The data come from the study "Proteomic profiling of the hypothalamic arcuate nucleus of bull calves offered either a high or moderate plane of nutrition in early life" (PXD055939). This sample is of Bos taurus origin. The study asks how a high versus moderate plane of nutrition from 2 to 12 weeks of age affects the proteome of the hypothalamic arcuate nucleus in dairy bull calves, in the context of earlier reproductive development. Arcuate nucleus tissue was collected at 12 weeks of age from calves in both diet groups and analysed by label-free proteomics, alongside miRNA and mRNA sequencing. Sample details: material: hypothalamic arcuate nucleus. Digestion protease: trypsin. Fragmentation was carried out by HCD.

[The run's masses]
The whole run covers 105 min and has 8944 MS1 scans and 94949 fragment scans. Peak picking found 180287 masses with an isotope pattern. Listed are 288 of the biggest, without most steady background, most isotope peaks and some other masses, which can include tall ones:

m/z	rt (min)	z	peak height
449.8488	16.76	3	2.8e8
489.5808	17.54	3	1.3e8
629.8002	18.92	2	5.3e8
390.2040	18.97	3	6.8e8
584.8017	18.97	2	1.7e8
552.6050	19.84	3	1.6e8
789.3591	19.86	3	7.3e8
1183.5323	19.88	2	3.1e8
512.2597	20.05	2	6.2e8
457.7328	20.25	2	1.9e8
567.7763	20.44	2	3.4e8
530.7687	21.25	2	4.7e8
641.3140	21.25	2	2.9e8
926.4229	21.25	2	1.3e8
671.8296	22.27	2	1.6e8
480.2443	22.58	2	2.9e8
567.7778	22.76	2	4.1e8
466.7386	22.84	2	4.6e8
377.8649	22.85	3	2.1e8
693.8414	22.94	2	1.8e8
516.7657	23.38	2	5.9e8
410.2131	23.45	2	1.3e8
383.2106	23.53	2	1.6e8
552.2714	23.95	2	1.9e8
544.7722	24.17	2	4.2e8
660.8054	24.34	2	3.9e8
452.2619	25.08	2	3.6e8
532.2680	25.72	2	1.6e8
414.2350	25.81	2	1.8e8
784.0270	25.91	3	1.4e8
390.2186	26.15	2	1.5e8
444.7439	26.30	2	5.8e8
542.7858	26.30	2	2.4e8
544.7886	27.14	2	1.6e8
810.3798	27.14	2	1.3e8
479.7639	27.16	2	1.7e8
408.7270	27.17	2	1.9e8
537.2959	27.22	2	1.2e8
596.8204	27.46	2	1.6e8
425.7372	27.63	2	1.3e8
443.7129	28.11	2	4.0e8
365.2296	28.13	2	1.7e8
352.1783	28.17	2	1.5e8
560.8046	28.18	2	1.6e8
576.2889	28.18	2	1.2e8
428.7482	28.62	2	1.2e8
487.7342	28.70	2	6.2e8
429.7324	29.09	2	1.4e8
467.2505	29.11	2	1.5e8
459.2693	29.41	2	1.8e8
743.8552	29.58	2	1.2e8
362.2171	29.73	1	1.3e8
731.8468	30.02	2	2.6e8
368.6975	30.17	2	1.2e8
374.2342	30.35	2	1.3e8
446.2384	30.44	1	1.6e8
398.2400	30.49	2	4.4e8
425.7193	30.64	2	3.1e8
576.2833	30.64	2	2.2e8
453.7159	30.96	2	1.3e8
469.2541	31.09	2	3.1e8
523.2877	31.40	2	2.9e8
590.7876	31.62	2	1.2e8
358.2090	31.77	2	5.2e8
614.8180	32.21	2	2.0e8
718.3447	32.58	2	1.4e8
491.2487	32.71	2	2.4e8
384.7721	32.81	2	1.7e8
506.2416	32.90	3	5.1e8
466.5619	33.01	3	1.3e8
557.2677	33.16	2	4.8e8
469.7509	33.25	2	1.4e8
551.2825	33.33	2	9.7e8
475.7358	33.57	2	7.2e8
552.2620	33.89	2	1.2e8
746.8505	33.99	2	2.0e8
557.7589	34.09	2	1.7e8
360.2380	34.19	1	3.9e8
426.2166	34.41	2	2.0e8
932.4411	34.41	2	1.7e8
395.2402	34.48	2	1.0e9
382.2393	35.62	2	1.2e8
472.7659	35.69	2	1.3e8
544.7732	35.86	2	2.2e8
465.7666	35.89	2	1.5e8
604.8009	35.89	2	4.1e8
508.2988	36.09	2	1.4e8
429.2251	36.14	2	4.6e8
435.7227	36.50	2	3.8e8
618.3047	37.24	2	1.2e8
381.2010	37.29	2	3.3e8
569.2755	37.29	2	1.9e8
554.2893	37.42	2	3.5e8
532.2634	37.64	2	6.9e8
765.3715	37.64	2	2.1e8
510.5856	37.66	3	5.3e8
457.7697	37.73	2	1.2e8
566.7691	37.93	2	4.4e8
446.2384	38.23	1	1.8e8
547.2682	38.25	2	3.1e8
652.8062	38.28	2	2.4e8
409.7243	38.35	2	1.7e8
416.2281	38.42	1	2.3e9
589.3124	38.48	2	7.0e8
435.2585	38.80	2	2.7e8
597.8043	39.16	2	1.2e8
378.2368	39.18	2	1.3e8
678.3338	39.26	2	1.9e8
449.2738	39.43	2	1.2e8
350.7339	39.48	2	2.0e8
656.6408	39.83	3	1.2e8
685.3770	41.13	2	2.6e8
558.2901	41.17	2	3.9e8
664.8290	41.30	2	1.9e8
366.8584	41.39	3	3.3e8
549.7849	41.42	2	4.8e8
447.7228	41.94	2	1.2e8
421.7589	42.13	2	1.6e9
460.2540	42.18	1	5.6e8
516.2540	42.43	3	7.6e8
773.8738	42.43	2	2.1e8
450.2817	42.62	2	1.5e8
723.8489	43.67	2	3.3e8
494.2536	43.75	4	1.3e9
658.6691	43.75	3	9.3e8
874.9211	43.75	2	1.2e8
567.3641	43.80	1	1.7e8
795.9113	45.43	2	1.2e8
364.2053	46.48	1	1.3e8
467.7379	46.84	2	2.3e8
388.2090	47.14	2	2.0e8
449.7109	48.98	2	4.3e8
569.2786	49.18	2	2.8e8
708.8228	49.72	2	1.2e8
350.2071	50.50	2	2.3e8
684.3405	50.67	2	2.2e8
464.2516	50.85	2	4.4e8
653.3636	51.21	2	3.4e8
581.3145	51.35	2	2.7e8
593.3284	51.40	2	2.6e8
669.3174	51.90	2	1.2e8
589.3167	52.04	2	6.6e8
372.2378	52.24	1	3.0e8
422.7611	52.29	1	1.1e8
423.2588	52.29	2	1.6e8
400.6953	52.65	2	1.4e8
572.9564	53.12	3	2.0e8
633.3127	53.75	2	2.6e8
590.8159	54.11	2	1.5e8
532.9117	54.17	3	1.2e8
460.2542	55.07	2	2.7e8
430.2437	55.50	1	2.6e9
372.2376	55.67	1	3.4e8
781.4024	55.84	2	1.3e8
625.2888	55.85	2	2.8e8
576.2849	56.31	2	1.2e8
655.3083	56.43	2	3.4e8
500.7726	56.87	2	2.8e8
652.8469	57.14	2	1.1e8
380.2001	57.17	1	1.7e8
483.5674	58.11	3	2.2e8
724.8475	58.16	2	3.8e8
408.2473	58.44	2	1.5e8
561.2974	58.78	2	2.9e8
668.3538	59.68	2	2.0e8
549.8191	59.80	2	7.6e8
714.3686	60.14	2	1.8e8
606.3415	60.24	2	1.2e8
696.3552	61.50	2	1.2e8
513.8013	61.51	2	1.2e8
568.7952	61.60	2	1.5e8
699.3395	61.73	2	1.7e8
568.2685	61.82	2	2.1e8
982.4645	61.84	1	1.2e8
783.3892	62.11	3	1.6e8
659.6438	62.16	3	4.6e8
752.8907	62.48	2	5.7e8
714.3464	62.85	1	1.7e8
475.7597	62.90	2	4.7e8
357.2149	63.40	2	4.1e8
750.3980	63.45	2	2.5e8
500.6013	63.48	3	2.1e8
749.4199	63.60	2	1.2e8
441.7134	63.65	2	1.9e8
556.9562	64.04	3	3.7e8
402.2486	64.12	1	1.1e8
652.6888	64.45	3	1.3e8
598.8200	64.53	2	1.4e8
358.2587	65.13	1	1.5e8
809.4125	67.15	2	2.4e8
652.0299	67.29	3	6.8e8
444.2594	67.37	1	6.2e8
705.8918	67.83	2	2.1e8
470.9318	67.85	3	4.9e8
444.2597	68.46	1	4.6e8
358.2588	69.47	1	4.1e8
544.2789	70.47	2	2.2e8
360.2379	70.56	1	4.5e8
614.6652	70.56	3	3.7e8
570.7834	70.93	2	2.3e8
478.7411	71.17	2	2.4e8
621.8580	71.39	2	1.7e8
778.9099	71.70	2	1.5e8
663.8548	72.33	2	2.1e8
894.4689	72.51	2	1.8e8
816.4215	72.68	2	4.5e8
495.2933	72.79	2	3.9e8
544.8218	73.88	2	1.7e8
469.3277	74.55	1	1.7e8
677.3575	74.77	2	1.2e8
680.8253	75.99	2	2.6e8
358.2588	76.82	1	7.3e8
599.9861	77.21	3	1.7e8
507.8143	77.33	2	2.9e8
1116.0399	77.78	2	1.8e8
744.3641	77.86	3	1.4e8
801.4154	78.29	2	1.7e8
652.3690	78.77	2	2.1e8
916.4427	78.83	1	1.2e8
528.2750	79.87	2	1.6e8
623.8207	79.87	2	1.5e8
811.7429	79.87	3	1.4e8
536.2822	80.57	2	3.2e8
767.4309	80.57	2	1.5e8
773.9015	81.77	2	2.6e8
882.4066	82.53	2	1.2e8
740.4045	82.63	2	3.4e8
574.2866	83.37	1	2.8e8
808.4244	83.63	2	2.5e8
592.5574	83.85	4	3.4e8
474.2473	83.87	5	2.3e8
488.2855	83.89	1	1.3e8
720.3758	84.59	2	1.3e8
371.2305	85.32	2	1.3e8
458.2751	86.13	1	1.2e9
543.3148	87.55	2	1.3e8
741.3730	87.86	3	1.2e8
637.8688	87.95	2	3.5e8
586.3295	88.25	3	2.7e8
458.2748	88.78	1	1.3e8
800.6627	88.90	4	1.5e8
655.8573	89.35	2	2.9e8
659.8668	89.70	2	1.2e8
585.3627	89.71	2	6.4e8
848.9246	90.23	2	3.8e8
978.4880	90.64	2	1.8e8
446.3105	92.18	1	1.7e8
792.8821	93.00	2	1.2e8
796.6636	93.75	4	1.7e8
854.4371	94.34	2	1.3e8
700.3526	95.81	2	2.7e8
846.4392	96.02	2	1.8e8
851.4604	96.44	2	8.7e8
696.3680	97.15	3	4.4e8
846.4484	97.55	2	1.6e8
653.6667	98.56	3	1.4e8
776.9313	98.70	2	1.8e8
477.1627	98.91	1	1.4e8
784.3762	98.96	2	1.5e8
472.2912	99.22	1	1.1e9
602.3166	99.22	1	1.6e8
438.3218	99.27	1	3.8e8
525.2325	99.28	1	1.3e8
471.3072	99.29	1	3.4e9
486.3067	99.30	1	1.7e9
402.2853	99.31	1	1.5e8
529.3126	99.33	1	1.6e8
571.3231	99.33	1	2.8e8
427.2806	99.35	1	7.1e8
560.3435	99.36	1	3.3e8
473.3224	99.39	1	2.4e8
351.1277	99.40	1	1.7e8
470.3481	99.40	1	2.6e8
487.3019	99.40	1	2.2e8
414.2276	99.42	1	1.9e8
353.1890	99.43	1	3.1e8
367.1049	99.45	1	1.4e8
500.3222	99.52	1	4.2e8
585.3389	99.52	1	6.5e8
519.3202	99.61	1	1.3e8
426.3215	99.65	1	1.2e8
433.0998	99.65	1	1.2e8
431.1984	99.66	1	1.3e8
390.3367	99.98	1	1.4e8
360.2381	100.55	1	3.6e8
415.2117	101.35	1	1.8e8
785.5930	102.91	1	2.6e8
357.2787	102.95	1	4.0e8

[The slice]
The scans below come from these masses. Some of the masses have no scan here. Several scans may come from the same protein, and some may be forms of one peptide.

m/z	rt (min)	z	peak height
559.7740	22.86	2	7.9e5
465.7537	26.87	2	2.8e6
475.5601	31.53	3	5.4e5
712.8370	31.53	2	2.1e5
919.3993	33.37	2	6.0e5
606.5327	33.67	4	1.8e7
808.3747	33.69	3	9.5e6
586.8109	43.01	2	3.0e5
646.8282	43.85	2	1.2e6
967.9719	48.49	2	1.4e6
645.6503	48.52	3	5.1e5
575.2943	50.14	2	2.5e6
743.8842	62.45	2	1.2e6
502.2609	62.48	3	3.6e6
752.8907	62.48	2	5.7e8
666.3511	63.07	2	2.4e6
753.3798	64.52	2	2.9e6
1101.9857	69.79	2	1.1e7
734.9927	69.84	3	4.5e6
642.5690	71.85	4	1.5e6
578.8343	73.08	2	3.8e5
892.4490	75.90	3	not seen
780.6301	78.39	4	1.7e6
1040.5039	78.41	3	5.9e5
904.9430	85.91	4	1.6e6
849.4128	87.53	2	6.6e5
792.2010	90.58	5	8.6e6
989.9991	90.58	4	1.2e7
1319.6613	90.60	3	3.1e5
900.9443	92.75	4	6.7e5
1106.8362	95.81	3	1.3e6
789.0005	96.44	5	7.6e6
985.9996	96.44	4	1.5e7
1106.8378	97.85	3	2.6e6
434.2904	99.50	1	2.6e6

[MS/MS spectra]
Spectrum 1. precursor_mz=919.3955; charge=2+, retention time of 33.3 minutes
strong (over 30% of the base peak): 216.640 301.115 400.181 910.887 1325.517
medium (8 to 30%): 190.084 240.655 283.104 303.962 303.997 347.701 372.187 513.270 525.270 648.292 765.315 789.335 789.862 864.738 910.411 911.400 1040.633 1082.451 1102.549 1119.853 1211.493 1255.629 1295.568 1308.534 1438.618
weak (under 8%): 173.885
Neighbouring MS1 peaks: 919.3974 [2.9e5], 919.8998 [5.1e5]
Match: DGQVINETSQ[Deamidated]HHDDLE
Chance of being right: 85%
Alternative assignments: n/a
Annotation: {"283.104": "b3-H2O", "301.115": "b3", "372.187": "a4", "400.181": "b4", "513.270": "b5", "765.315": "y6", "789.335": "b14++", "910.411": "precursor-H2O++", "910.887": "precursor-NH3++", "1082.451": "y9", "1211.493": "y10", "1325.517": "y11", "1438.618": "y12"}

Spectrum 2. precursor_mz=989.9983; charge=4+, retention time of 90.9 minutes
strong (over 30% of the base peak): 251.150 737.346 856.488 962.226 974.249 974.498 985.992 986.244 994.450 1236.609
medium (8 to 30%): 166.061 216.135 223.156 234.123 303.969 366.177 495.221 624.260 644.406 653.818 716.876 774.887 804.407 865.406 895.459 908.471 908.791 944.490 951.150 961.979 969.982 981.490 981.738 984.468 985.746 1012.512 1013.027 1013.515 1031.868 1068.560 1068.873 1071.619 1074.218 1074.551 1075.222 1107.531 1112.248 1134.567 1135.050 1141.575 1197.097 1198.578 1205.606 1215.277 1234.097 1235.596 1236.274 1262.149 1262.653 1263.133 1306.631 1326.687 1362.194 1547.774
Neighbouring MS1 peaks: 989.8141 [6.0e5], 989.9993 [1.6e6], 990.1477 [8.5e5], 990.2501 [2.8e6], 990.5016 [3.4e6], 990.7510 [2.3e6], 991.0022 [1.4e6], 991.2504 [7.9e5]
Match: LHDEEIQELQAQIQEQHVQIDM[Oxidation]DVSKPDLTAALR
Chance of being right: 99%
Alternative assignments: n/a
Annotation: {"216.135": "SK internal", "223.156": "a2", "251.150": "b2", "366.177": "b3", "495.221": "b4", "624.260": "b5", "644.406": "y6", "653.818": "b11++", "716.876": "y13++", "737.346": "b6", "856.488": "y8", "865.406": "b7", "944.490": "y17++", "985.746": "precursor-NH3++++", "985.992": "precursor-NH3++++ isotope", "986.244": "precursor-NH3++++ 2nd isotope", "994.450": "b8", "1013.027": "y18++", "1071.619": "y10", "1074.218": "y28+++", "1074.551": "y28+++ isotope", "1107.531": "b9", "1141.575": "y20++", "1197.097": "b20-NH3++", "1205.606": "b20++", "1235.596": "b10", "1236.274": "y32+++", "1262.149": "y22++", "1262.653": "y22++ isotope", "1263.133": "b21++", "1306.631": "b11", "1547.774": "b13"}

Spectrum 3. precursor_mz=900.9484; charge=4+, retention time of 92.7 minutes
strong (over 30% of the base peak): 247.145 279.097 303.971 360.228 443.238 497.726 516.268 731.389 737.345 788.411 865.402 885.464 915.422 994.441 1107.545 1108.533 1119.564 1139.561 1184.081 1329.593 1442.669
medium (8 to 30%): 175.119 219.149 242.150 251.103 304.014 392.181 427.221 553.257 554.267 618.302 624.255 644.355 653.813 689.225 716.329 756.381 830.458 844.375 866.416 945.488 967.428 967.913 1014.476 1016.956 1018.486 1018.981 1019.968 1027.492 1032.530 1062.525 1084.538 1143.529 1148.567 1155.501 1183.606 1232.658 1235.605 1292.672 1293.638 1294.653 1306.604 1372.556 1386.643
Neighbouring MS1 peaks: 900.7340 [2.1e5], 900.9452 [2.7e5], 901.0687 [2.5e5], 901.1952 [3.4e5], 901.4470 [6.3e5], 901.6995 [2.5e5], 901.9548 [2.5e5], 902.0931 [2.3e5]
Compared with scan 2, the neutral mass is about 356.20 Da lighter. Shared peaks include scan 2's b5, b6, b7, b8, b9, b10, b11 and b11++.
Match: LHDEEIQELQAQIQEQHVQIDMDVSKPDLTA
Chance of being right: 90%
Alternative assignments: n/a
Annotation: {"497.726": "b8++", "516.268": "y5", "554.267": "b9++", "618.302": "b10++", "624.255": "b5", "644.355": "y6", "653.813": "b11++", "731.389": "y7", "737.345": "b6", "830.458": "y8", "865.402": "b7", "945.488": "y9", "994.441": "b8", "1018.486": "y18-H2O++", "1018.981": "y18-NH3++", "1027.492": "y18++", "1107.545": "b9", "1139.561": "y20-NH3++", "1235.605": "b10", "1306.604": "b11"}

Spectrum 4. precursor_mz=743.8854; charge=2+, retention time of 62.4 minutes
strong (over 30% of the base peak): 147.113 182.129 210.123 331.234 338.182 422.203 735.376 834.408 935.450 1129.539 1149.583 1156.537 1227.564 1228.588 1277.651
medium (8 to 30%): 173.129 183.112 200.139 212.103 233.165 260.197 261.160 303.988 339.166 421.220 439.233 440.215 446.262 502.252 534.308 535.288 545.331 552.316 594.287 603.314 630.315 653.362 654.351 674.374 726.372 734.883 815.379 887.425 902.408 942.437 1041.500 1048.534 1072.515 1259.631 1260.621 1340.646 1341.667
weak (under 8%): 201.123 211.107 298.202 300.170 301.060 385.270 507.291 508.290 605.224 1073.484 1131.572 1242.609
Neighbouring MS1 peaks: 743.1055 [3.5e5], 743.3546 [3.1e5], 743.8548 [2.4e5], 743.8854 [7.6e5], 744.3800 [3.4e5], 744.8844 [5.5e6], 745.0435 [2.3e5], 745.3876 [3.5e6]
Match: no peptide assigned

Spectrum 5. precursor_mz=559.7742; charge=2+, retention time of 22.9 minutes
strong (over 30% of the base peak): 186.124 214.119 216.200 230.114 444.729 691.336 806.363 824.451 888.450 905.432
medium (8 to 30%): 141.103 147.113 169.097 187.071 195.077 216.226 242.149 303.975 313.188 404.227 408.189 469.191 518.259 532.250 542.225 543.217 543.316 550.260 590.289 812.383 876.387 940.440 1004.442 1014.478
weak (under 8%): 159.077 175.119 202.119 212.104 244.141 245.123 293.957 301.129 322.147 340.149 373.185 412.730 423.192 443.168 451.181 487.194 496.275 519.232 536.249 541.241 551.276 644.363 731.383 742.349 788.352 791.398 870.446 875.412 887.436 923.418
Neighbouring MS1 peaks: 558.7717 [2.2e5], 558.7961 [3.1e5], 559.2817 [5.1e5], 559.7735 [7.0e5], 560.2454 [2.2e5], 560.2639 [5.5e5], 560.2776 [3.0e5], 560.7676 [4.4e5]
Match: NVVDTGEAASR
Chance of being right: 99%
Alternative assignments: n/a
Annotation: {"175.119": "y1", "186.124": "a2", "212.104": "AAS-H2O internal", "214.119": "b2", "230.114": "AAS internal", "244.141": "y2-H2O", "245.123": "y2-NH3", "313.188": "b3", "404.227": "y4", "590.289": "y6", "691.336": "y7", "788.352": "y8-H2O", "806.363": "y8", "905.432": "y9"}

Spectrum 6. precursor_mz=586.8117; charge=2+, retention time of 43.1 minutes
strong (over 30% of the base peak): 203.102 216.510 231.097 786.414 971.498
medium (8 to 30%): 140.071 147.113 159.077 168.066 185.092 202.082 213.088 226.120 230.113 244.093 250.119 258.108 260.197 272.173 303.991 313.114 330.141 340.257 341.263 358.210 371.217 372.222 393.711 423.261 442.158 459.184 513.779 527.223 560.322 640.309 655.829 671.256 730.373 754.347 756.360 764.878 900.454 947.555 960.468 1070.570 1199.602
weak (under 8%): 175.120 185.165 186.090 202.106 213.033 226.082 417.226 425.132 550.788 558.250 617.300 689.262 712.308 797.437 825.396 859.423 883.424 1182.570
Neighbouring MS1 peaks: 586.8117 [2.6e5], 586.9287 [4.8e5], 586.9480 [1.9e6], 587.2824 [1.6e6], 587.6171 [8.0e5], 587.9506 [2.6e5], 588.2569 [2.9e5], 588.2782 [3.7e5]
Match: VLTELSEEPR
Chance of being right: 90%
Alternative assignments: n/a
Annotation: {"175.120": "y1", "185.165": "a2", "272.173": "y2", "617.300": "y5", "730.373": "y6", "859.423": "y7", "960.468": "y8"}
Further peaks fit a co-eluting peptide: TESNQEVANPEHYIK (3+), giving y1 147.113, b2 231.097, y2 260.197, y3 423.261, y4 560.322, y6 786.414, y8 971.498, y9 1070.570

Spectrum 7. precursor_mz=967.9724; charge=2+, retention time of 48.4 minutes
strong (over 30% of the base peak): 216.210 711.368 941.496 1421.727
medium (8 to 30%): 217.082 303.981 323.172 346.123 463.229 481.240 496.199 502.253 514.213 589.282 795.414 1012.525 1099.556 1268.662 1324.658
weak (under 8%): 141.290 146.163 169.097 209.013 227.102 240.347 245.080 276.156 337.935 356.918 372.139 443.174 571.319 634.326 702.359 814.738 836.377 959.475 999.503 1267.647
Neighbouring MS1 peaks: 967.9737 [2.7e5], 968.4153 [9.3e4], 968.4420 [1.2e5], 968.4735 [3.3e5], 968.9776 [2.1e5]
Match: TDEPAPGPASAPAALSPEEK
Chance of being right: 99%
Alternative assignments: n/a
Annotation: {"169.097": "PA internal", "217.082": "b2", "227.102": "EP internal", "276.156": "y2", "323.172": "PAPG internal", "346.123": "b3", "443.174": "b4", "481.240": "PGPASA internal", "496.199": "b5-H2O", "502.253": "y4", "514.213": "b5", "589.282": "y5", "634.326": "y13++", "702.359": "y6", "711.368": "y15++", "795.414": "y17++", "836.377": "b9", "941.496": "y9", "959.475": "precursor-NH3++", "1012.525": "y10", "1099.556": "y11", "1267.647": "y13", "1324.658": "y14", "1421.727": "y15"}

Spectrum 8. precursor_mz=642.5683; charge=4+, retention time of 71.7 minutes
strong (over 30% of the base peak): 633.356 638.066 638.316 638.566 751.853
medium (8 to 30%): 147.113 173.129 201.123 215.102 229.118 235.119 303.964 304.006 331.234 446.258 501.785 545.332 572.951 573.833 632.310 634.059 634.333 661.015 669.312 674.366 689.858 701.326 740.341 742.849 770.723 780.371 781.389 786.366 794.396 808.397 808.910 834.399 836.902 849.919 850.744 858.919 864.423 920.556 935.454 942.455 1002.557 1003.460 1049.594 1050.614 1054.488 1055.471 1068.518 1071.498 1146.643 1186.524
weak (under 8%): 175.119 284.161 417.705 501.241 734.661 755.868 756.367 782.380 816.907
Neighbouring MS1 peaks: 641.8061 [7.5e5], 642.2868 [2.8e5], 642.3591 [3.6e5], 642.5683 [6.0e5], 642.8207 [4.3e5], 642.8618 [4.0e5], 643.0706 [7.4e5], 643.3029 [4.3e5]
Match: QESNEYRRQVQTLTC[Carbamidomethyl]EVDALK
Chance of being right: 90%
Alternative assignments: n/a
Annotation: {"147.113": "y1", "331.234": "y3", "417.705": "y7++", "446.258": "y4", "545.332": "y5", "638.066": "precursor-H2O++++", "638.316": "precursor-NH3++++", "638.566": "precursor-NH3++++ isotope", "674.366": "y6", "701.326": "b11-NH3++", "751.853": "b12-NH3++", "770.723": "y19+++", "808.397": "b13-NH3++", "816.907": "b13++", "834.399": "y7", "858.919": "b14-NH3++", "935.454": "y8", "1003.460": "b16-NH3++"}

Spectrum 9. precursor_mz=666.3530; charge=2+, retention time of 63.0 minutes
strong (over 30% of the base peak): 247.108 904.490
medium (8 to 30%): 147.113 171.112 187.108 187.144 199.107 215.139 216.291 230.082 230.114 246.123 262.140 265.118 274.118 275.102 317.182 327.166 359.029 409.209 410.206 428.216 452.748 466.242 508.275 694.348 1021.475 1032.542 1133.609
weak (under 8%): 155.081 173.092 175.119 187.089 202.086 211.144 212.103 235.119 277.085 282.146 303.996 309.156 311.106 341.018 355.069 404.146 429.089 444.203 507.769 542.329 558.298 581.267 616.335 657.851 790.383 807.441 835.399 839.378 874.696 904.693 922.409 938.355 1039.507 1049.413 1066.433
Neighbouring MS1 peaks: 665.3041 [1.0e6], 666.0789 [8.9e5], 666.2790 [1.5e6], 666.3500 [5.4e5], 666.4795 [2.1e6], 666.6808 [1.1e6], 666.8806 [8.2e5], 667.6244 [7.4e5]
Match: TPTQPLLDSGFR
Chance of being right: 99%
Alternative assignments: n/a
Annotation: {"171.112": "a2", "175.119": "y1", "199.107": "b2", "282.146": "b3-H2O", "309.156": "PTQ-H2O internal", "327.166": "PTQ internal", "410.206": "b4-H2O", "428.216": "b4", "452.748": "y8++", "466.242": "y4", "507.769": "y9-H2O++", "558.298": "y10-H2O++", "581.267": "y5", "694.348": "y6", "807.441": "y7", "904.490": "y8", "1032.542": "y9", "1133.609": "y10"}

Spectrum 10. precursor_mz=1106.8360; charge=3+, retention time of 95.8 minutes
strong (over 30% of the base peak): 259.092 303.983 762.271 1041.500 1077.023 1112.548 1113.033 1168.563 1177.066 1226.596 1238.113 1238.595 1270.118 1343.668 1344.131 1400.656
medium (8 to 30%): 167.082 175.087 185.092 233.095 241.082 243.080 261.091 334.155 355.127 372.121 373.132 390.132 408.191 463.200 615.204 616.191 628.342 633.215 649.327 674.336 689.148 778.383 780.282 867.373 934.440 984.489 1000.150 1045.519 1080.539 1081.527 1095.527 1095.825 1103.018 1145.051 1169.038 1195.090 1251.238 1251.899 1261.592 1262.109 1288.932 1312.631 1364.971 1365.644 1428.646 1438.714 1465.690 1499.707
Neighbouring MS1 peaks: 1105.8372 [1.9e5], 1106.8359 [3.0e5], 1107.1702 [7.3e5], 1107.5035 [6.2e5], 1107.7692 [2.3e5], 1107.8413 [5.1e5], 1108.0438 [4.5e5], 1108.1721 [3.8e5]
Match: EMEENFSVEAANYQDTIGRLQDEIQNM[Oxidation]K
Chance of being right: 99%
Alternative assignments: n/a
Annotation: {"233.095": "a2", "241.082": "EE-H2O internal", "243.080": "b2-H2O", "259.092": "EE internal", "261.091": "b2", "372.121": "b3-H2O", "390.132": "b3", "408.191": "y3", "615.204": "b5-H2O", "616.191": "b5-NH3", "633.215": "b5", "649.327": "y5", "674.336": "y11++", "762.271": "b6-H2O", "778.383": "y6", "780.282": "b6", "984.489": "y16++", "1041.500": "y17++", "1077.023": "y18++", "1080.539": "y19-CH4SO++", "1112.548": "y19++", "1168.563": "y20-NH3++", "1177.066": "y20++", "1226.596": "y21++", "1238.113": "y22-CH4SO++", "1261.592": "y22-NH3++", "1270.118": "y22++", "1343.668": "y23++", "1400.656": "y24++"}

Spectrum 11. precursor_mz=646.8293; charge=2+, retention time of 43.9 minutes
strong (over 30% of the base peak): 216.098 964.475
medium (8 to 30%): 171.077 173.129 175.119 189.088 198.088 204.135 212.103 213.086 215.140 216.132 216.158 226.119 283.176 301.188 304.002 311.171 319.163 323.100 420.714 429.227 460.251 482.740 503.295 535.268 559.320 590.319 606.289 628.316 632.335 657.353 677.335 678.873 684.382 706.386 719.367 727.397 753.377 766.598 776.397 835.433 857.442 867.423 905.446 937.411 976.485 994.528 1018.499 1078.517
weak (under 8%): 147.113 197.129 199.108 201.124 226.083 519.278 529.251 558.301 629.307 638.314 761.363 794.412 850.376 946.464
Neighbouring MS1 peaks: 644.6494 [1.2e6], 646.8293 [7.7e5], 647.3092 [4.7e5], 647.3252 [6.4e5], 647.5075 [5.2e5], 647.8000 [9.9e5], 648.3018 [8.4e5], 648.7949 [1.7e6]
Match: AGSLPNYATVN[Deamidated]GK
Chance of being right: 98%
Alternative assignments: n/a
Annotation: {"147.113": "y1", "198.088": "b3-H2O", "204.135": "y2", "216.098": "b3", "311.171": "b4-H2O", "319.163": "y3", "482.740": "y9++", "519.278": "y5", "590.319": "y6", "638.314": "precursor-NH3++", "753.377": "y7", "867.423": "y8", "946.464": "y9-H2O", "964.475": "y9"}

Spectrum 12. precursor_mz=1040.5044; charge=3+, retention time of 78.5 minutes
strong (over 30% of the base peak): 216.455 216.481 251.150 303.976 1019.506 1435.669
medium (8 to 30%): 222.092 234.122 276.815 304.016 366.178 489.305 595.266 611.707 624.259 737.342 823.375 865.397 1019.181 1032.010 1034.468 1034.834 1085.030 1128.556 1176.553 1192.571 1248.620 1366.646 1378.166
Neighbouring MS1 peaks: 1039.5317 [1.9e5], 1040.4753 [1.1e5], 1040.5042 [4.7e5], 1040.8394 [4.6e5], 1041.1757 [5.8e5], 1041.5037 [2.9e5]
Compared with scan 2, this peptide measures about 837.47 Da lighter. The peaks in common include scan 2's b2, b3, b5, b6 and b7.
Match: LHDEEIQELQAQIQEQHVQIDM[Oxidation]DVSK
Chance of being right: 90%
Alternative assignments: n/a
Annotation: {"251.150": "b2", "366.178": "b3", "595.266": "y5", "624.259": "b5", "737.342": "b6", "823.375": "y7", "865.397": "b7", "1034.834": "precursor-NH3+++", "1085.030": "b18++", "1248.620": "y21++"}

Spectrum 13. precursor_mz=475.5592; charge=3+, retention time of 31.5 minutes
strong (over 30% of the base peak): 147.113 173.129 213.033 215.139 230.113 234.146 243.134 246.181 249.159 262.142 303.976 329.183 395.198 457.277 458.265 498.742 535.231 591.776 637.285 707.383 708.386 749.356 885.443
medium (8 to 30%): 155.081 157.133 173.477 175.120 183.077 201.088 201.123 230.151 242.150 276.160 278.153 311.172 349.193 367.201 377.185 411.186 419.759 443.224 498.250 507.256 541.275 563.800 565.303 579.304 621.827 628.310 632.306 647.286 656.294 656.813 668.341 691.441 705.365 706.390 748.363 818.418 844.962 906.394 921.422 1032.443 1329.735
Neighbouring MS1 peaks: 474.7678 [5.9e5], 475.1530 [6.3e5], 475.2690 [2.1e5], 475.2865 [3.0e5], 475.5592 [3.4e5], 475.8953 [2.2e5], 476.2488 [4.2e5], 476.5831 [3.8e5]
Match: LELYSNRDGDDK
Chance of being right: 99%
Alternative assignments: n/a
Annotation: {"147.113": "y1", "215.139": "a2", "243.134": "b2", "262.142": "y2", "535.231": "y9++", "591.776": "y10++", "647.286": "y11-H2O++", "656.294": "y11++", "906.394": "y8"}

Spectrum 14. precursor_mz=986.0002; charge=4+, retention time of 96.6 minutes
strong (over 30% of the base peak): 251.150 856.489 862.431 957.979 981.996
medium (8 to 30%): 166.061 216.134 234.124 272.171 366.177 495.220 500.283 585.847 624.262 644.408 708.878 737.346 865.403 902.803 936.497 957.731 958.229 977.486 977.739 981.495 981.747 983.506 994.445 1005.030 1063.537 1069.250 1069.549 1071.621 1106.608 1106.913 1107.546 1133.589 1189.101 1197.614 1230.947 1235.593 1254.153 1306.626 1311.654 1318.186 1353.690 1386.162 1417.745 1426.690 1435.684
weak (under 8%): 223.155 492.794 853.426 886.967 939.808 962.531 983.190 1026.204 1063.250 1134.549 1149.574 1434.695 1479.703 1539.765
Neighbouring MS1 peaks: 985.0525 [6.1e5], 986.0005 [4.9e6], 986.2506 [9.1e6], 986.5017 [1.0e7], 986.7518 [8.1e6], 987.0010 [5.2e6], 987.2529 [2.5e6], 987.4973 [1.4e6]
Relative to scan 2, the neutral mass is about 15.99 Da lighter. Shared peaks include that scan's b7, b8, b9, b10, b11, y6, y8 and y10. Shifted by that mass, divided by the ion's charge: that scan's y13++ to 708.878, y17++ to 936.497, y18++ to 1005.030, y20++ to 1133.589, y22++ to 1254.153.
Match: LHDEEIQELQAQIQEQHVQIDMDVSKPDLTAALR
Chance of being right: 99%
Alternative assignments: n/a
Annotation: {"216.134": "SK internal", "223.155": "a2", "251.150": "b2", "366.177": "b3", "492.794": "y9++", "495.220": "b4", "585.847": "y11++", "624.262": "b5", "644.408": "y6", "708.878": "y13++", "737.346": "b6", "856.489": "y8", "865.403": "b7", "886.967": "y16++", "902.803": "y24+++", "936.497": "y17++", "957.731": "y33++++", "957.979": "b16-H2O++", "981.495": "precursor-H2O++++", "981.747": "precursor-NH3++++", "981.996": "precursor-NH3++++ isotope", "983.190": "y26+++", "994.445": "b8", "1005.030": "y18++", "1026.204": "y27+++", "1071.621": "y10", "1107.546": "b9", "1133.589": "y20++", "1149.574": "y30+++", "1189.101": "y21-NH3++", "1197.614": "y21++", "1230.947": "y32+++", "1235.593": "b10", "1254.153": "y22++", "1306.626": "b11", "1318.186": "y23++", "1353.690": "y24++", "1386.162": "b23++", "1417.745": "y25++", "1426.690": "b24-H2O++", "1434.695": "b12", "1435.684": "b24++"}

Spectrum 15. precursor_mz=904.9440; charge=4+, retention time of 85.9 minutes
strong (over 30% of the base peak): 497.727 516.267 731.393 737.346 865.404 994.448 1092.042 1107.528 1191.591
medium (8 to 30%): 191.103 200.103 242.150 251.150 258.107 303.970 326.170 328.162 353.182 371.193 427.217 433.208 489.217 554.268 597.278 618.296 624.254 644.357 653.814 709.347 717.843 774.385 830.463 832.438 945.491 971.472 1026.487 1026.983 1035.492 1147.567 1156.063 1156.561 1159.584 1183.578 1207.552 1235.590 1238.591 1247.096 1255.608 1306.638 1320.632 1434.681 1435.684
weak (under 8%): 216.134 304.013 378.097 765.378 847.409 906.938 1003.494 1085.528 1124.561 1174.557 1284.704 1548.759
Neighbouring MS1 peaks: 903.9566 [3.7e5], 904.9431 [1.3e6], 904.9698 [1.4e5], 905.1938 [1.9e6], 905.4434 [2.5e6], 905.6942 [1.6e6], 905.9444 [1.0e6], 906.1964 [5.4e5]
Against scan 3, this peptide measures about 15.98 Da heavier. Recurring here: that scan's b10, b10++, b11++, y5, y6, y7, y8 and y9.
Match: LHDEEIQELQAQIQEQHVQIDM[Oxidation]DVSKPDLTA
Chance of being right: 99%
Alternative assignments: n/a
Annotation: {"191.103": "y2", "200.103": "QA internal", "216.134": "SK internal", "242.150": "IQ internal", "251.150": "b2", "258.107": "QE internal", "326.170": "PDL internal", "328.162": "QAQ internal", "353.182": "EIQ-H2O internal", "371.193": "EIQ internal", "378.097": "DM[Oxidation]D internal", "427.217": "PDLT internal", "433.208": "b7++", "489.217": "b8-NH3++", "497.727": "b8++", "516.267": "y5", "554.268": "b9++", "618.296": "b10++", "624.254": "b5", "644.357": "y6", "653.814": "b11++", "709.347": "a6", "717.843": "b12++", "731.393": "y7", "737.346": "b6", "765.378": "b13-H2O++", "774.385": "b13++", "830.463": "y8", "847.409": "b7-H2O", "865.404": "b7", "906.938": "y16++", "945.491": "y9", "971.472": "y17++", "994.448": "b8", "1026.487": "b17-H2O++", "1026.983": "b17-NH3++", "1035.492": "b17++", "1092.042": "y19++", "1107.528": "b9", "1147.567": "y20-NH3++", "1156.063": "y20++", "1156.561": "y20++ isotope", "1159.584": "y21-CH4SO++", "1191.591": "y21++", "1207.552": "y11", "1235.590": "b10", "1247.096": "y22-NH3++", "1255.608": "y22++", "1306.638": "b11", "1320.632": "y12", "1434.681": "b12", "1435.684": "b12 isotope"}

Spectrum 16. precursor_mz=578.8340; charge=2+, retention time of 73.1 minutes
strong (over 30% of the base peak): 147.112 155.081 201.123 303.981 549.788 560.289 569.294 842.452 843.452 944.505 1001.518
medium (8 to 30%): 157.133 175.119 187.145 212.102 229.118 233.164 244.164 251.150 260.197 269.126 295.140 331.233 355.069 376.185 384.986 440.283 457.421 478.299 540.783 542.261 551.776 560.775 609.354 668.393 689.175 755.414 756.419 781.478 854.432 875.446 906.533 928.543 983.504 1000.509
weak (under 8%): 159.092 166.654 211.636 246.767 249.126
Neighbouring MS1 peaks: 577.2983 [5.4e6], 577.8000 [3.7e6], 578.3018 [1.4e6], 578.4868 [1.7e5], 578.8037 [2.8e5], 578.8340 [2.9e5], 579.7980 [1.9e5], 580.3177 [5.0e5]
Match: VEFLVEPVPK
Chance of being right: 99%
Alternative assignments: n/a
Annotation: {"147.112": "y1", "201.123": "a2", "229.118": "b2", "244.164": "y2", "376.185": "b3", "440.283": "y4", "668.393": "y6", "781.478": "y7", "928.543": "y8"}

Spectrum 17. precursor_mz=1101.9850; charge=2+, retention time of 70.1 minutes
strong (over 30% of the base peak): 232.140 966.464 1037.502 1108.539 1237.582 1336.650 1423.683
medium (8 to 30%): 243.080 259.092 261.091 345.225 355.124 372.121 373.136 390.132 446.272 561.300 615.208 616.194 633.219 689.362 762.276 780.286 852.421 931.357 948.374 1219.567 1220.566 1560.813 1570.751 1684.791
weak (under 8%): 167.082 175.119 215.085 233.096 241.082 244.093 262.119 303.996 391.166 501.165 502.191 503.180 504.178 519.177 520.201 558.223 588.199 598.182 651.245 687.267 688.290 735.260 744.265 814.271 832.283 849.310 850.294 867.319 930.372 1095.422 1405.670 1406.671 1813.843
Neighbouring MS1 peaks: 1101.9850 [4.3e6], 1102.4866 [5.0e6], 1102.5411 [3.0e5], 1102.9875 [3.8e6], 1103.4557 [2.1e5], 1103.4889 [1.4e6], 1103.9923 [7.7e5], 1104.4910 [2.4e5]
Compared with scan 10, this peptide measures about 1115.53 Da lighter. Recurring here: that scan's b2, b3, b5 and b6.
Match: EMEENFSVEAANYQDTIGR
Chance of being right: 99%
Alternative assignments: n/a
Annotation: {"175.119": "y1", "232.140": "y2", "233.096": "a2", "241.082": "EE-H2O internal", "243.080": "b2-H2O", "244.093": "EN internal", "259.092": "EE internal", "261.091": "b2", "262.119": "NF internal", "345.225": "y3", "355.124": "EEN-H2O internal", "372.121": "b3-H2O", "373.136": "EEN internal", "390.132": "b3", "446.272": "y4", "501.165": "b4-H2O", "504.178": "MEEN internal", "519.177": "b4", "520.201": "EENF internal", "561.300": "y5", "615.208": "b5-H2O", "616.194": "b5-NH3", "633.219": "b5", "689.362": "y6", "762.276": "b6-H2O", "780.286": "b6", "849.310": "b7-H2O", "850.294": "b7-NH3", "852.421": "y7", "867.319": "b7", "948.374": "b8-H2O", "966.464": "y8", "1037.502": "y9", "1095.422": "b9", "1108.539": "y10", "1219.567": "y11-H2O", "1220.566": "y11-H2O isotope", "1237.582": "y11", "1336.650": "y12", "1405.670": "y13-H2O", "1406.671": "y13-H2O isotope", "1423.683": "y13", "1570.751": "y14", "1684.791": "y15", "1813.843": "y16"}

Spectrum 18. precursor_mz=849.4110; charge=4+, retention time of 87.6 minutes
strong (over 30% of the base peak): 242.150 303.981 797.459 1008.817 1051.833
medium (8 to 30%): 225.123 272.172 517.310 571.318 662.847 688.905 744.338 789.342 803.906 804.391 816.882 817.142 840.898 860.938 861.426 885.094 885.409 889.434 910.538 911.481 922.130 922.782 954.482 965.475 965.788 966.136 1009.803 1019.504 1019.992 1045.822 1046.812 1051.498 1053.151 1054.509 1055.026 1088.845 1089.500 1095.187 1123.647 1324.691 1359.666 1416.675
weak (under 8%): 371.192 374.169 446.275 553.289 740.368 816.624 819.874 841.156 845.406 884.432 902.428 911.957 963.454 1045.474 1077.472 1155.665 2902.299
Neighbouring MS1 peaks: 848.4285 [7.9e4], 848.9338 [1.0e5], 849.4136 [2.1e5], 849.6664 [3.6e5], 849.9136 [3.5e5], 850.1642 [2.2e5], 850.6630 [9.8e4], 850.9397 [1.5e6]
Match: LQEEMLQREEAESTLQSFRQDVDN[Deamidated]ASLAR
Chance of being right: 65%
Alternative assignments: LQEEMLQREEAESTLQSFRQ[Deamidated]DVDNASLAR 20%
Annotation (first sequence): {"225.123": "b2-NH3", "242.150": "b2", "371.192": "b3", "446.275": "y4", "517.310": "y5", "740.368": "y13++", "804.391": "y14++", "860.938": "y15++", "884.432": "y23+++", "885.409": "b15-H2O++", "922.130": "y24+++", "965.788": "y25+++", "1008.817": "y26+++", "1019.504": "y18++", "1051.833": "y27+++", "1055.026": "y19++", "1089.500": "y10"}

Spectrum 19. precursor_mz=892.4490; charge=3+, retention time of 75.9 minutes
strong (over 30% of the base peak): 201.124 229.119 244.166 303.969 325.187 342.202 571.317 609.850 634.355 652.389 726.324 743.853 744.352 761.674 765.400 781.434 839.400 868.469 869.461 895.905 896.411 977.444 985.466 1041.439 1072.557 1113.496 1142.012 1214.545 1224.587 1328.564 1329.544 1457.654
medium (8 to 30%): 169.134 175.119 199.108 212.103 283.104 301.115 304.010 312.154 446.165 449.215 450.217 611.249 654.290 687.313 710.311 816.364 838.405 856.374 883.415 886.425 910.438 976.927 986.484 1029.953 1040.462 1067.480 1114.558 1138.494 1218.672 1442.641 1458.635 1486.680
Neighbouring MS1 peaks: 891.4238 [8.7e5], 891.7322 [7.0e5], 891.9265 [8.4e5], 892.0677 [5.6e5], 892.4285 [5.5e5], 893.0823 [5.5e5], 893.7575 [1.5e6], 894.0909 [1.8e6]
Match: EVTSDPSRTPEEEPLNLEGLVAHR
Chance of being right: 90%
Alternative assignments: n/a
Annotation: {"175.119": "y1", "201.124": "a2", "229.119": "b2", "312.154": "b3-H2O", "325.187": "PLN internal", "609.850": "y11++", "652.389": "y6", "781.434": "y7", "1072.557": "y19++", "1457.654": "b13"}

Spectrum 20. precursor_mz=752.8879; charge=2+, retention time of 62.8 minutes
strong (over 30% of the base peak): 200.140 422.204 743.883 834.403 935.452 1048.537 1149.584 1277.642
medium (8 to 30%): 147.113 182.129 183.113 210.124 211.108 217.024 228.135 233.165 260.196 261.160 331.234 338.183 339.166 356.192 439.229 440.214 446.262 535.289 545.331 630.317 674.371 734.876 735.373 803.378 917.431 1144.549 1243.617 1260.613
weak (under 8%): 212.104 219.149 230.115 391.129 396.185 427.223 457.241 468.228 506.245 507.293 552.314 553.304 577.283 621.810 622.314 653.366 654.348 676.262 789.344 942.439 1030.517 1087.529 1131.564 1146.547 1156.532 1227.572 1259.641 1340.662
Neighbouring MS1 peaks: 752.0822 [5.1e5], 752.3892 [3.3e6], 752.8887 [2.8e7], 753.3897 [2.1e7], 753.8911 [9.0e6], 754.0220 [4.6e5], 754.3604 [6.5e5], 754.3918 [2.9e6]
Against scan 8, this peptide measures about 1062.48 Da lighter. Shared peaks include scan 8's y1, y3, y4, y5, y6, y7 and y8.
Match: QVQTLTC[Carbamidomethyl]EVDALK
Chance of being right: 99%
Alternative assignments: n/a
Annotation: {"147.113": "y1", "200.140": "a2", "210.124": "b2-H2O", "211.108": "b2-NH3", "212.104": "QT-H2O internal", "228.135": "b2", "230.115": "QT internal", "260.196": "y2", "331.234": "y3", "338.183": "b3-H2O", "339.166": "b3-NH3", "356.192": "b3", "391.129": "TC[Carbamidomethyl]E internal", "439.229": "b4-H2O", "440.214": "b4-NH3", "446.262": "y4", "457.241": "b4", "468.228": "y8++", "545.331": "y5", "552.314": "b5-H2O", "553.304": "b5-NH3", "630.317": "y11-H2O++", "653.366": "b6-H2O", "654.348": "b6-NH3", "674.371": "y6", "743.883": "precursor-H2O++", "834.403": "y7", "935.452": "y8", "942.439": "b8-H2O", "1030.517": "y9-H2O", "1048.537": "y9", "1131.564": "y10-H2O", "1149.584": "y10", "1156.532": "b10-H2O", "1227.572": "b11-H2O", "1259.641": "y11-H2O", "1260.613": "y11-NH3", "1277.642": "y11", "1340.662": "b12-H2O"}
Further peaks fit a co-eluting peptide: IFVGGLNPEATEEK (2+), giving b2 261.160, y4 506.245, y5 577.283, y7 803.378, y10 1087.529, y11 1144.549, y12 1243.617

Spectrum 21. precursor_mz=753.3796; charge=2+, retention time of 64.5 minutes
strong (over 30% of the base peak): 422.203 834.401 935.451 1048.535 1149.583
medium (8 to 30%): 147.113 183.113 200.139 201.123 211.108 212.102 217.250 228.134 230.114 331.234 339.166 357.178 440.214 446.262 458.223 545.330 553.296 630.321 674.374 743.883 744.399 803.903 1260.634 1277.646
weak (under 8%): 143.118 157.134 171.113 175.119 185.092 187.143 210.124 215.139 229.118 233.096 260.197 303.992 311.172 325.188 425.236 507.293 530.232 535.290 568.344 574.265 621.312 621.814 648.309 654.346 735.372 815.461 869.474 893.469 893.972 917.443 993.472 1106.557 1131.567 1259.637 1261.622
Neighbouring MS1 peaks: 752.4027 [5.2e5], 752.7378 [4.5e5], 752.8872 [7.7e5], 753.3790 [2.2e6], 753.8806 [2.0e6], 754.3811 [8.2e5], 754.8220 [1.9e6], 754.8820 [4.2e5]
Compared with scan 20, the neutral mass is about 0.98 Da heavier. The peaks in common include that scan's y4, y5, y6, y7, y8, y9, y10 and y11. Shifted by that mass: scan 20's b2 to 229.118, b3 to 357.178, b4 to 458.223.
Match: Q[Deamidated]VQTLTC[Carbamidomethyl]EVDALK
Chance of being right: 99%
Alternative assignments: n/a
Annotation: {"147.113": "y1", "187.143": "TL-CO internal", "200.139": "VQ-CO internal", "201.123": "a2", "211.108": "b2-H2O", "212.102": "QT-H2O internal", "215.139": "TL internal", "228.134": "VQ internal", "229.118": "b2", "230.114": "QT internal", "260.197": "y2", "331.234": "y3", "339.166": "b3-H2O", "357.178": "b3", "440.214": "b4-H2O", "446.262": "y4", "458.223": "b4", "545.330": "y5", "553.296": "b5-H2O", "630.321": "y11-H2O++", "654.346": "b6-H2O", "674.374": "y6", "834.401": "y7", "917.443": "y8-H2O", "935.451": "y8", "1048.535": "y9", "1131.567": "y10-H2O", "1149.583": "y10", "1259.637": "y11-H2O", "1277.646": "y11"}

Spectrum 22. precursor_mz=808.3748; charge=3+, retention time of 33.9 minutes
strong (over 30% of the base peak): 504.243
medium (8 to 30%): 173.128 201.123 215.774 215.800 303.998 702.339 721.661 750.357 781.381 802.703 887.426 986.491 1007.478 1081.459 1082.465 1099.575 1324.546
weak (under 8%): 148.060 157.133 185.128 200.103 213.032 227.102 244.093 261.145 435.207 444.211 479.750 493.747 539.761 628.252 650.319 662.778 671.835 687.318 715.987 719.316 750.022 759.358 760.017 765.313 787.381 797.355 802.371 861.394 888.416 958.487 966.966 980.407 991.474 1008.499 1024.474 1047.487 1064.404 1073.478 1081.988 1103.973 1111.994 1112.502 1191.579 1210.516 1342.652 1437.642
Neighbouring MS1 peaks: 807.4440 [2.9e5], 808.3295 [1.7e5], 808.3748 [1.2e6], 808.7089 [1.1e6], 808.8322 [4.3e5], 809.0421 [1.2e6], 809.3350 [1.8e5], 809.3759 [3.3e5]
Match: TVETRDGQVINETSQHHDDLE
Chance of being right: 99%
Alternative assignments: n/a
Annotation: {"148.060": "y1", "173.128": "a2", "201.123": "b2", "244.093": "NE internal", "261.145": "y2", "435.207": "b8-H2O++", "444.211": "b8++", "493.747": "b9++", "628.252": "y5", "662.778": "y11++", "671.835": "b12++", "702.339": "b6", "719.316": "y12++", "759.358": "b7", "765.313": "y6", "802.371": "precursor-H2O+++", "802.703": "precursor-NH3+++", "861.394": "y15++", "887.426": "b8", "966.966": "b17++", "980.407": "y8", "986.491": "b9", "1024.474": "b18++", "1047.487": "y18++", "1073.478": "b19-NH3++", "1081.459": "y9", "1081.988": "b19++", "1082.465": "y9 isotope", "1099.575": "b10", "1111.994": "y19++", "1112.502": "y19++ isotope", "1210.516": "y10", "1324.546": "y11", "1342.652": "b12", "1437.642": "y12"}

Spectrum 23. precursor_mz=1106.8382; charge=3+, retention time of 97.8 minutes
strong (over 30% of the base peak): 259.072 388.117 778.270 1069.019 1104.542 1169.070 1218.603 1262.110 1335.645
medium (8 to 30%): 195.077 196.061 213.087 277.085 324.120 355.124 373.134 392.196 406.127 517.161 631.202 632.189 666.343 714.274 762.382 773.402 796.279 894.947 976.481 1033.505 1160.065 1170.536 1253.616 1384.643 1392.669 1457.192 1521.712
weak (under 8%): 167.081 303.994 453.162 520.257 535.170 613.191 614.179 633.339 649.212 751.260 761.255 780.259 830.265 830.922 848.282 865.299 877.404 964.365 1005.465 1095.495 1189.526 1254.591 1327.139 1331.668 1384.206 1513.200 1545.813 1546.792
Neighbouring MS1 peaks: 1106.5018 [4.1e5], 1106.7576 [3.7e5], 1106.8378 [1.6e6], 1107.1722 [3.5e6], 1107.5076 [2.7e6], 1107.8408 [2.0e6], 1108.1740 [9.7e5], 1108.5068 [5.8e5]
Match: EM[Oxidation]EENFSVEAANYQDTIGRLQDEIQNMK
Chance of being right: 99%
Alternative assignments: n/a
Annotation: {"213.087": "b2-CH4SO", "259.072": "b2-H2O", "277.085": "b2", "355.124": "EEN-H2O internal", "373.134": "EEN internal", "388.117": "b3-H2O", "392.196": "y3", "406.127": "b3", "517.161": "b4-H2O", "520.257": "y4", "535.170": "b4", "631.202": "b5-H2O", "632.189": "b5-NH3", "633.339": "y5", "649.212": "b5", "666.343": "y11++", "762.382": "y6", "773.402": "y13++", "778.270": "b6-H2O", "796.279": "b6", "830.922": "y14++", "865.299": "b7-H2O", "877.404": "y7", "894.947": "y15++", "964.365": "b8-H2O", "976.481": "y16++", "1005.465": "y8", "1033.505": "y17++", "1069.019": "y18++", "1104.542": "y19++", "1160.065": "y20-H2O++", "1169.070": "y20++", "1218.603": "y21++", "1253.616": "y22-NH3++", "1262.110": "y22++", "1327.139": "y23-NH3++", "1331.668": "y11", "1335.645": "y23++", "1392.669": "y24++", "1457.192": "y25++", "1513.200": "y26-NH3++", "1521.712": "y26++", "1545.813": "y13"}

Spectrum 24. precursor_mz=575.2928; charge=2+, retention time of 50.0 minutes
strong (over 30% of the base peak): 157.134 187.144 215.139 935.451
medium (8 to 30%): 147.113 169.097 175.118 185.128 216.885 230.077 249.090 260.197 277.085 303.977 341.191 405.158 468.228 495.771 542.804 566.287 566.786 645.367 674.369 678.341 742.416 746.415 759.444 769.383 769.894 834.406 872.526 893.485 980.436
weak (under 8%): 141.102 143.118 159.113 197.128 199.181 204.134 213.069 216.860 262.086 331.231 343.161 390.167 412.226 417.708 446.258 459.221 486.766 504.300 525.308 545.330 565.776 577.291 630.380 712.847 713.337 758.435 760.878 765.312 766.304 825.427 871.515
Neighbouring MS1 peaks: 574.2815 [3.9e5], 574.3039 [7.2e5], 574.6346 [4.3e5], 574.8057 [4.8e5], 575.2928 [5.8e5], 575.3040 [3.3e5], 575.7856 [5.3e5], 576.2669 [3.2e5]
Compared with scan 20, this peptide measures about 355.19 Da lighter. Shared peaks include that scan's y2, y3, y4, y5, y6, y7, y8 and y8++.
Match: TLTC[Carbamidomethyl]EVDALK
Chance of being right: 99%
Alternative assignments: n/a
Annotation: {"147.113": "y1", "157.134": "AL-CO internal", "185.128": "AL internal", "187.144": "a2", "197.128": "b2-H2O", "215.139": "b2", "260.197": "y2", "262.086": "TC[Carbamidomethyl] internal", "331.231": "y3", "417.708": "y7++", "446.258": "y4", "459.221": "y8-H2O++", "468.228": "y8++", "545.330": "y5", "566.287": "precursor-H2O++", "566.786": "precursor-NH3++", "674.369": "y6", "834.406": "y7", "935.451": "y8"}

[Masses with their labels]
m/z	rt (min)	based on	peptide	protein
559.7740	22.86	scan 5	NVVDTGEAASR	TNS1
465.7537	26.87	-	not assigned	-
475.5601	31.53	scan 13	LELYSNRDGDDK	TM9SF4
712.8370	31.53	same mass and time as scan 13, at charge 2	LELYSNRDGDDK	TM9SF4
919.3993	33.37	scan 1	DGQVINETSQ[Deamidated]HHDDLE	VIM
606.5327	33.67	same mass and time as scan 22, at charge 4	TVETRDGQVINETSQHHDDLE	VIM
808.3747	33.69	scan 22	TVETRDGQVINETSQHHDDLE	VIM
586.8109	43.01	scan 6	VLTELSEEPR	TNS1
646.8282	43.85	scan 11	AGSLPNYATVN[Deamidated]GK	TNS1
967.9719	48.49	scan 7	TDEPAPGPASAPAALSPEEK	TNS1
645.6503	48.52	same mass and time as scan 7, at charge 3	TDEPAPGPASAPAALSPEEK	TNS1
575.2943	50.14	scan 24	TLTC[Carbamidomethyl]EVDALK	VIM
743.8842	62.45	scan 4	not assigned	-
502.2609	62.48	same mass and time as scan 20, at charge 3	QVQTLTC[Carbamidomethyl]EVDALK	VIM
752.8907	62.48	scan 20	QVQTLTC[Carbamidomethyl]EVDALK	VIM
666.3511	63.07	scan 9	TPTQPLLDSGFR	TNS1
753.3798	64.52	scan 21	Q[Deamidated]VQTLTC[Carbamidomethyl]EVDALK	VIM
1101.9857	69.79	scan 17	EMEENFSVEAANYQDTIGR	VIM
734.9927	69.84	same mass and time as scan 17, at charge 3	EMEENFSVEAANYQDTIGR	VIM
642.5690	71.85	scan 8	QESNEYRRQVQTLTC[Carbamidomethyl]EVDALK	VIM
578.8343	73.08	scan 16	VEFLVEPVPK	ENGASE
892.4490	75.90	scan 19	EVTSDPSRTPEEEPLNLEGLVAHR	TNS1
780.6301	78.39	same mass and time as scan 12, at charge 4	LHDEEIQELQAQIQEQHVQIDM[Oxidation]DVSK	VIM
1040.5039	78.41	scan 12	LHDEEIQELQAQIQEQHVQIDM[Oxidation]DVSK	VIM
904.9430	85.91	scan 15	LHDEEIQELQAQIQEQHVQIDM[Oxidation]DVSKPDLTA	VIM
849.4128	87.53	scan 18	LQEEMLQREEAESTLQSFRQDVDN[Deamidated]ASLAR (site uncertain)	VIM
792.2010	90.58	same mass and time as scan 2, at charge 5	LHDEEIQELQAQIQEQHVQIDM[Oxidation]DVSKPDLTAALR	VIM
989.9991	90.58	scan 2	LHDEEIQELQAQIQEQHVQIDM[Oxidation]DVSKPDLTAALR	VIM
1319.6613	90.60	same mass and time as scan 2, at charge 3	LHDEEIQELQAQIQEQHVQIDM[Oxidation]DVSKPDLTAALR	VIM
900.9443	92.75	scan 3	LHDEEIQELQAQIQEQHVQIDMDVSKPDLTA	VIM
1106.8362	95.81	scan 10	EMEENFSVEAANYQDTIGRLQDEIQNM[Oxidation]K	VIM
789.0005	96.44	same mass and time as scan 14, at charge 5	LHDEEIQELQAQIQEQHVQIDMDVSKPDLTAALR	VIM
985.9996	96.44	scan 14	LHDEEIQELQAQIQEQHVQIDMDVSKPDLTAALR	VIM
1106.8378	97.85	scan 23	EM[Oxidation]EENFSVEAANYQDTIGRLQDEIQNMK	VIM
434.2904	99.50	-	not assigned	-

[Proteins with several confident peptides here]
- Scans 1, 2, 3, 8, 10, 12, 14, 15, 17, 18, 20, 21, 22, 23 and 24: 11 peptides of Vimentin (VIM, P48616). These scans cover residues 189-217, 237-270, 314-334, 346-373 and 446-466 of its 466 residues.
- Scans 5, 6, 7, 9, 11 and 19: 6 peptides of Tensin-1 (TNS1, Q9GLM4). These scans cover residues 86-96, 543-562, 980-1003, 1163-1172, 1254-1265 and 1545-1557 of its 1883 residues.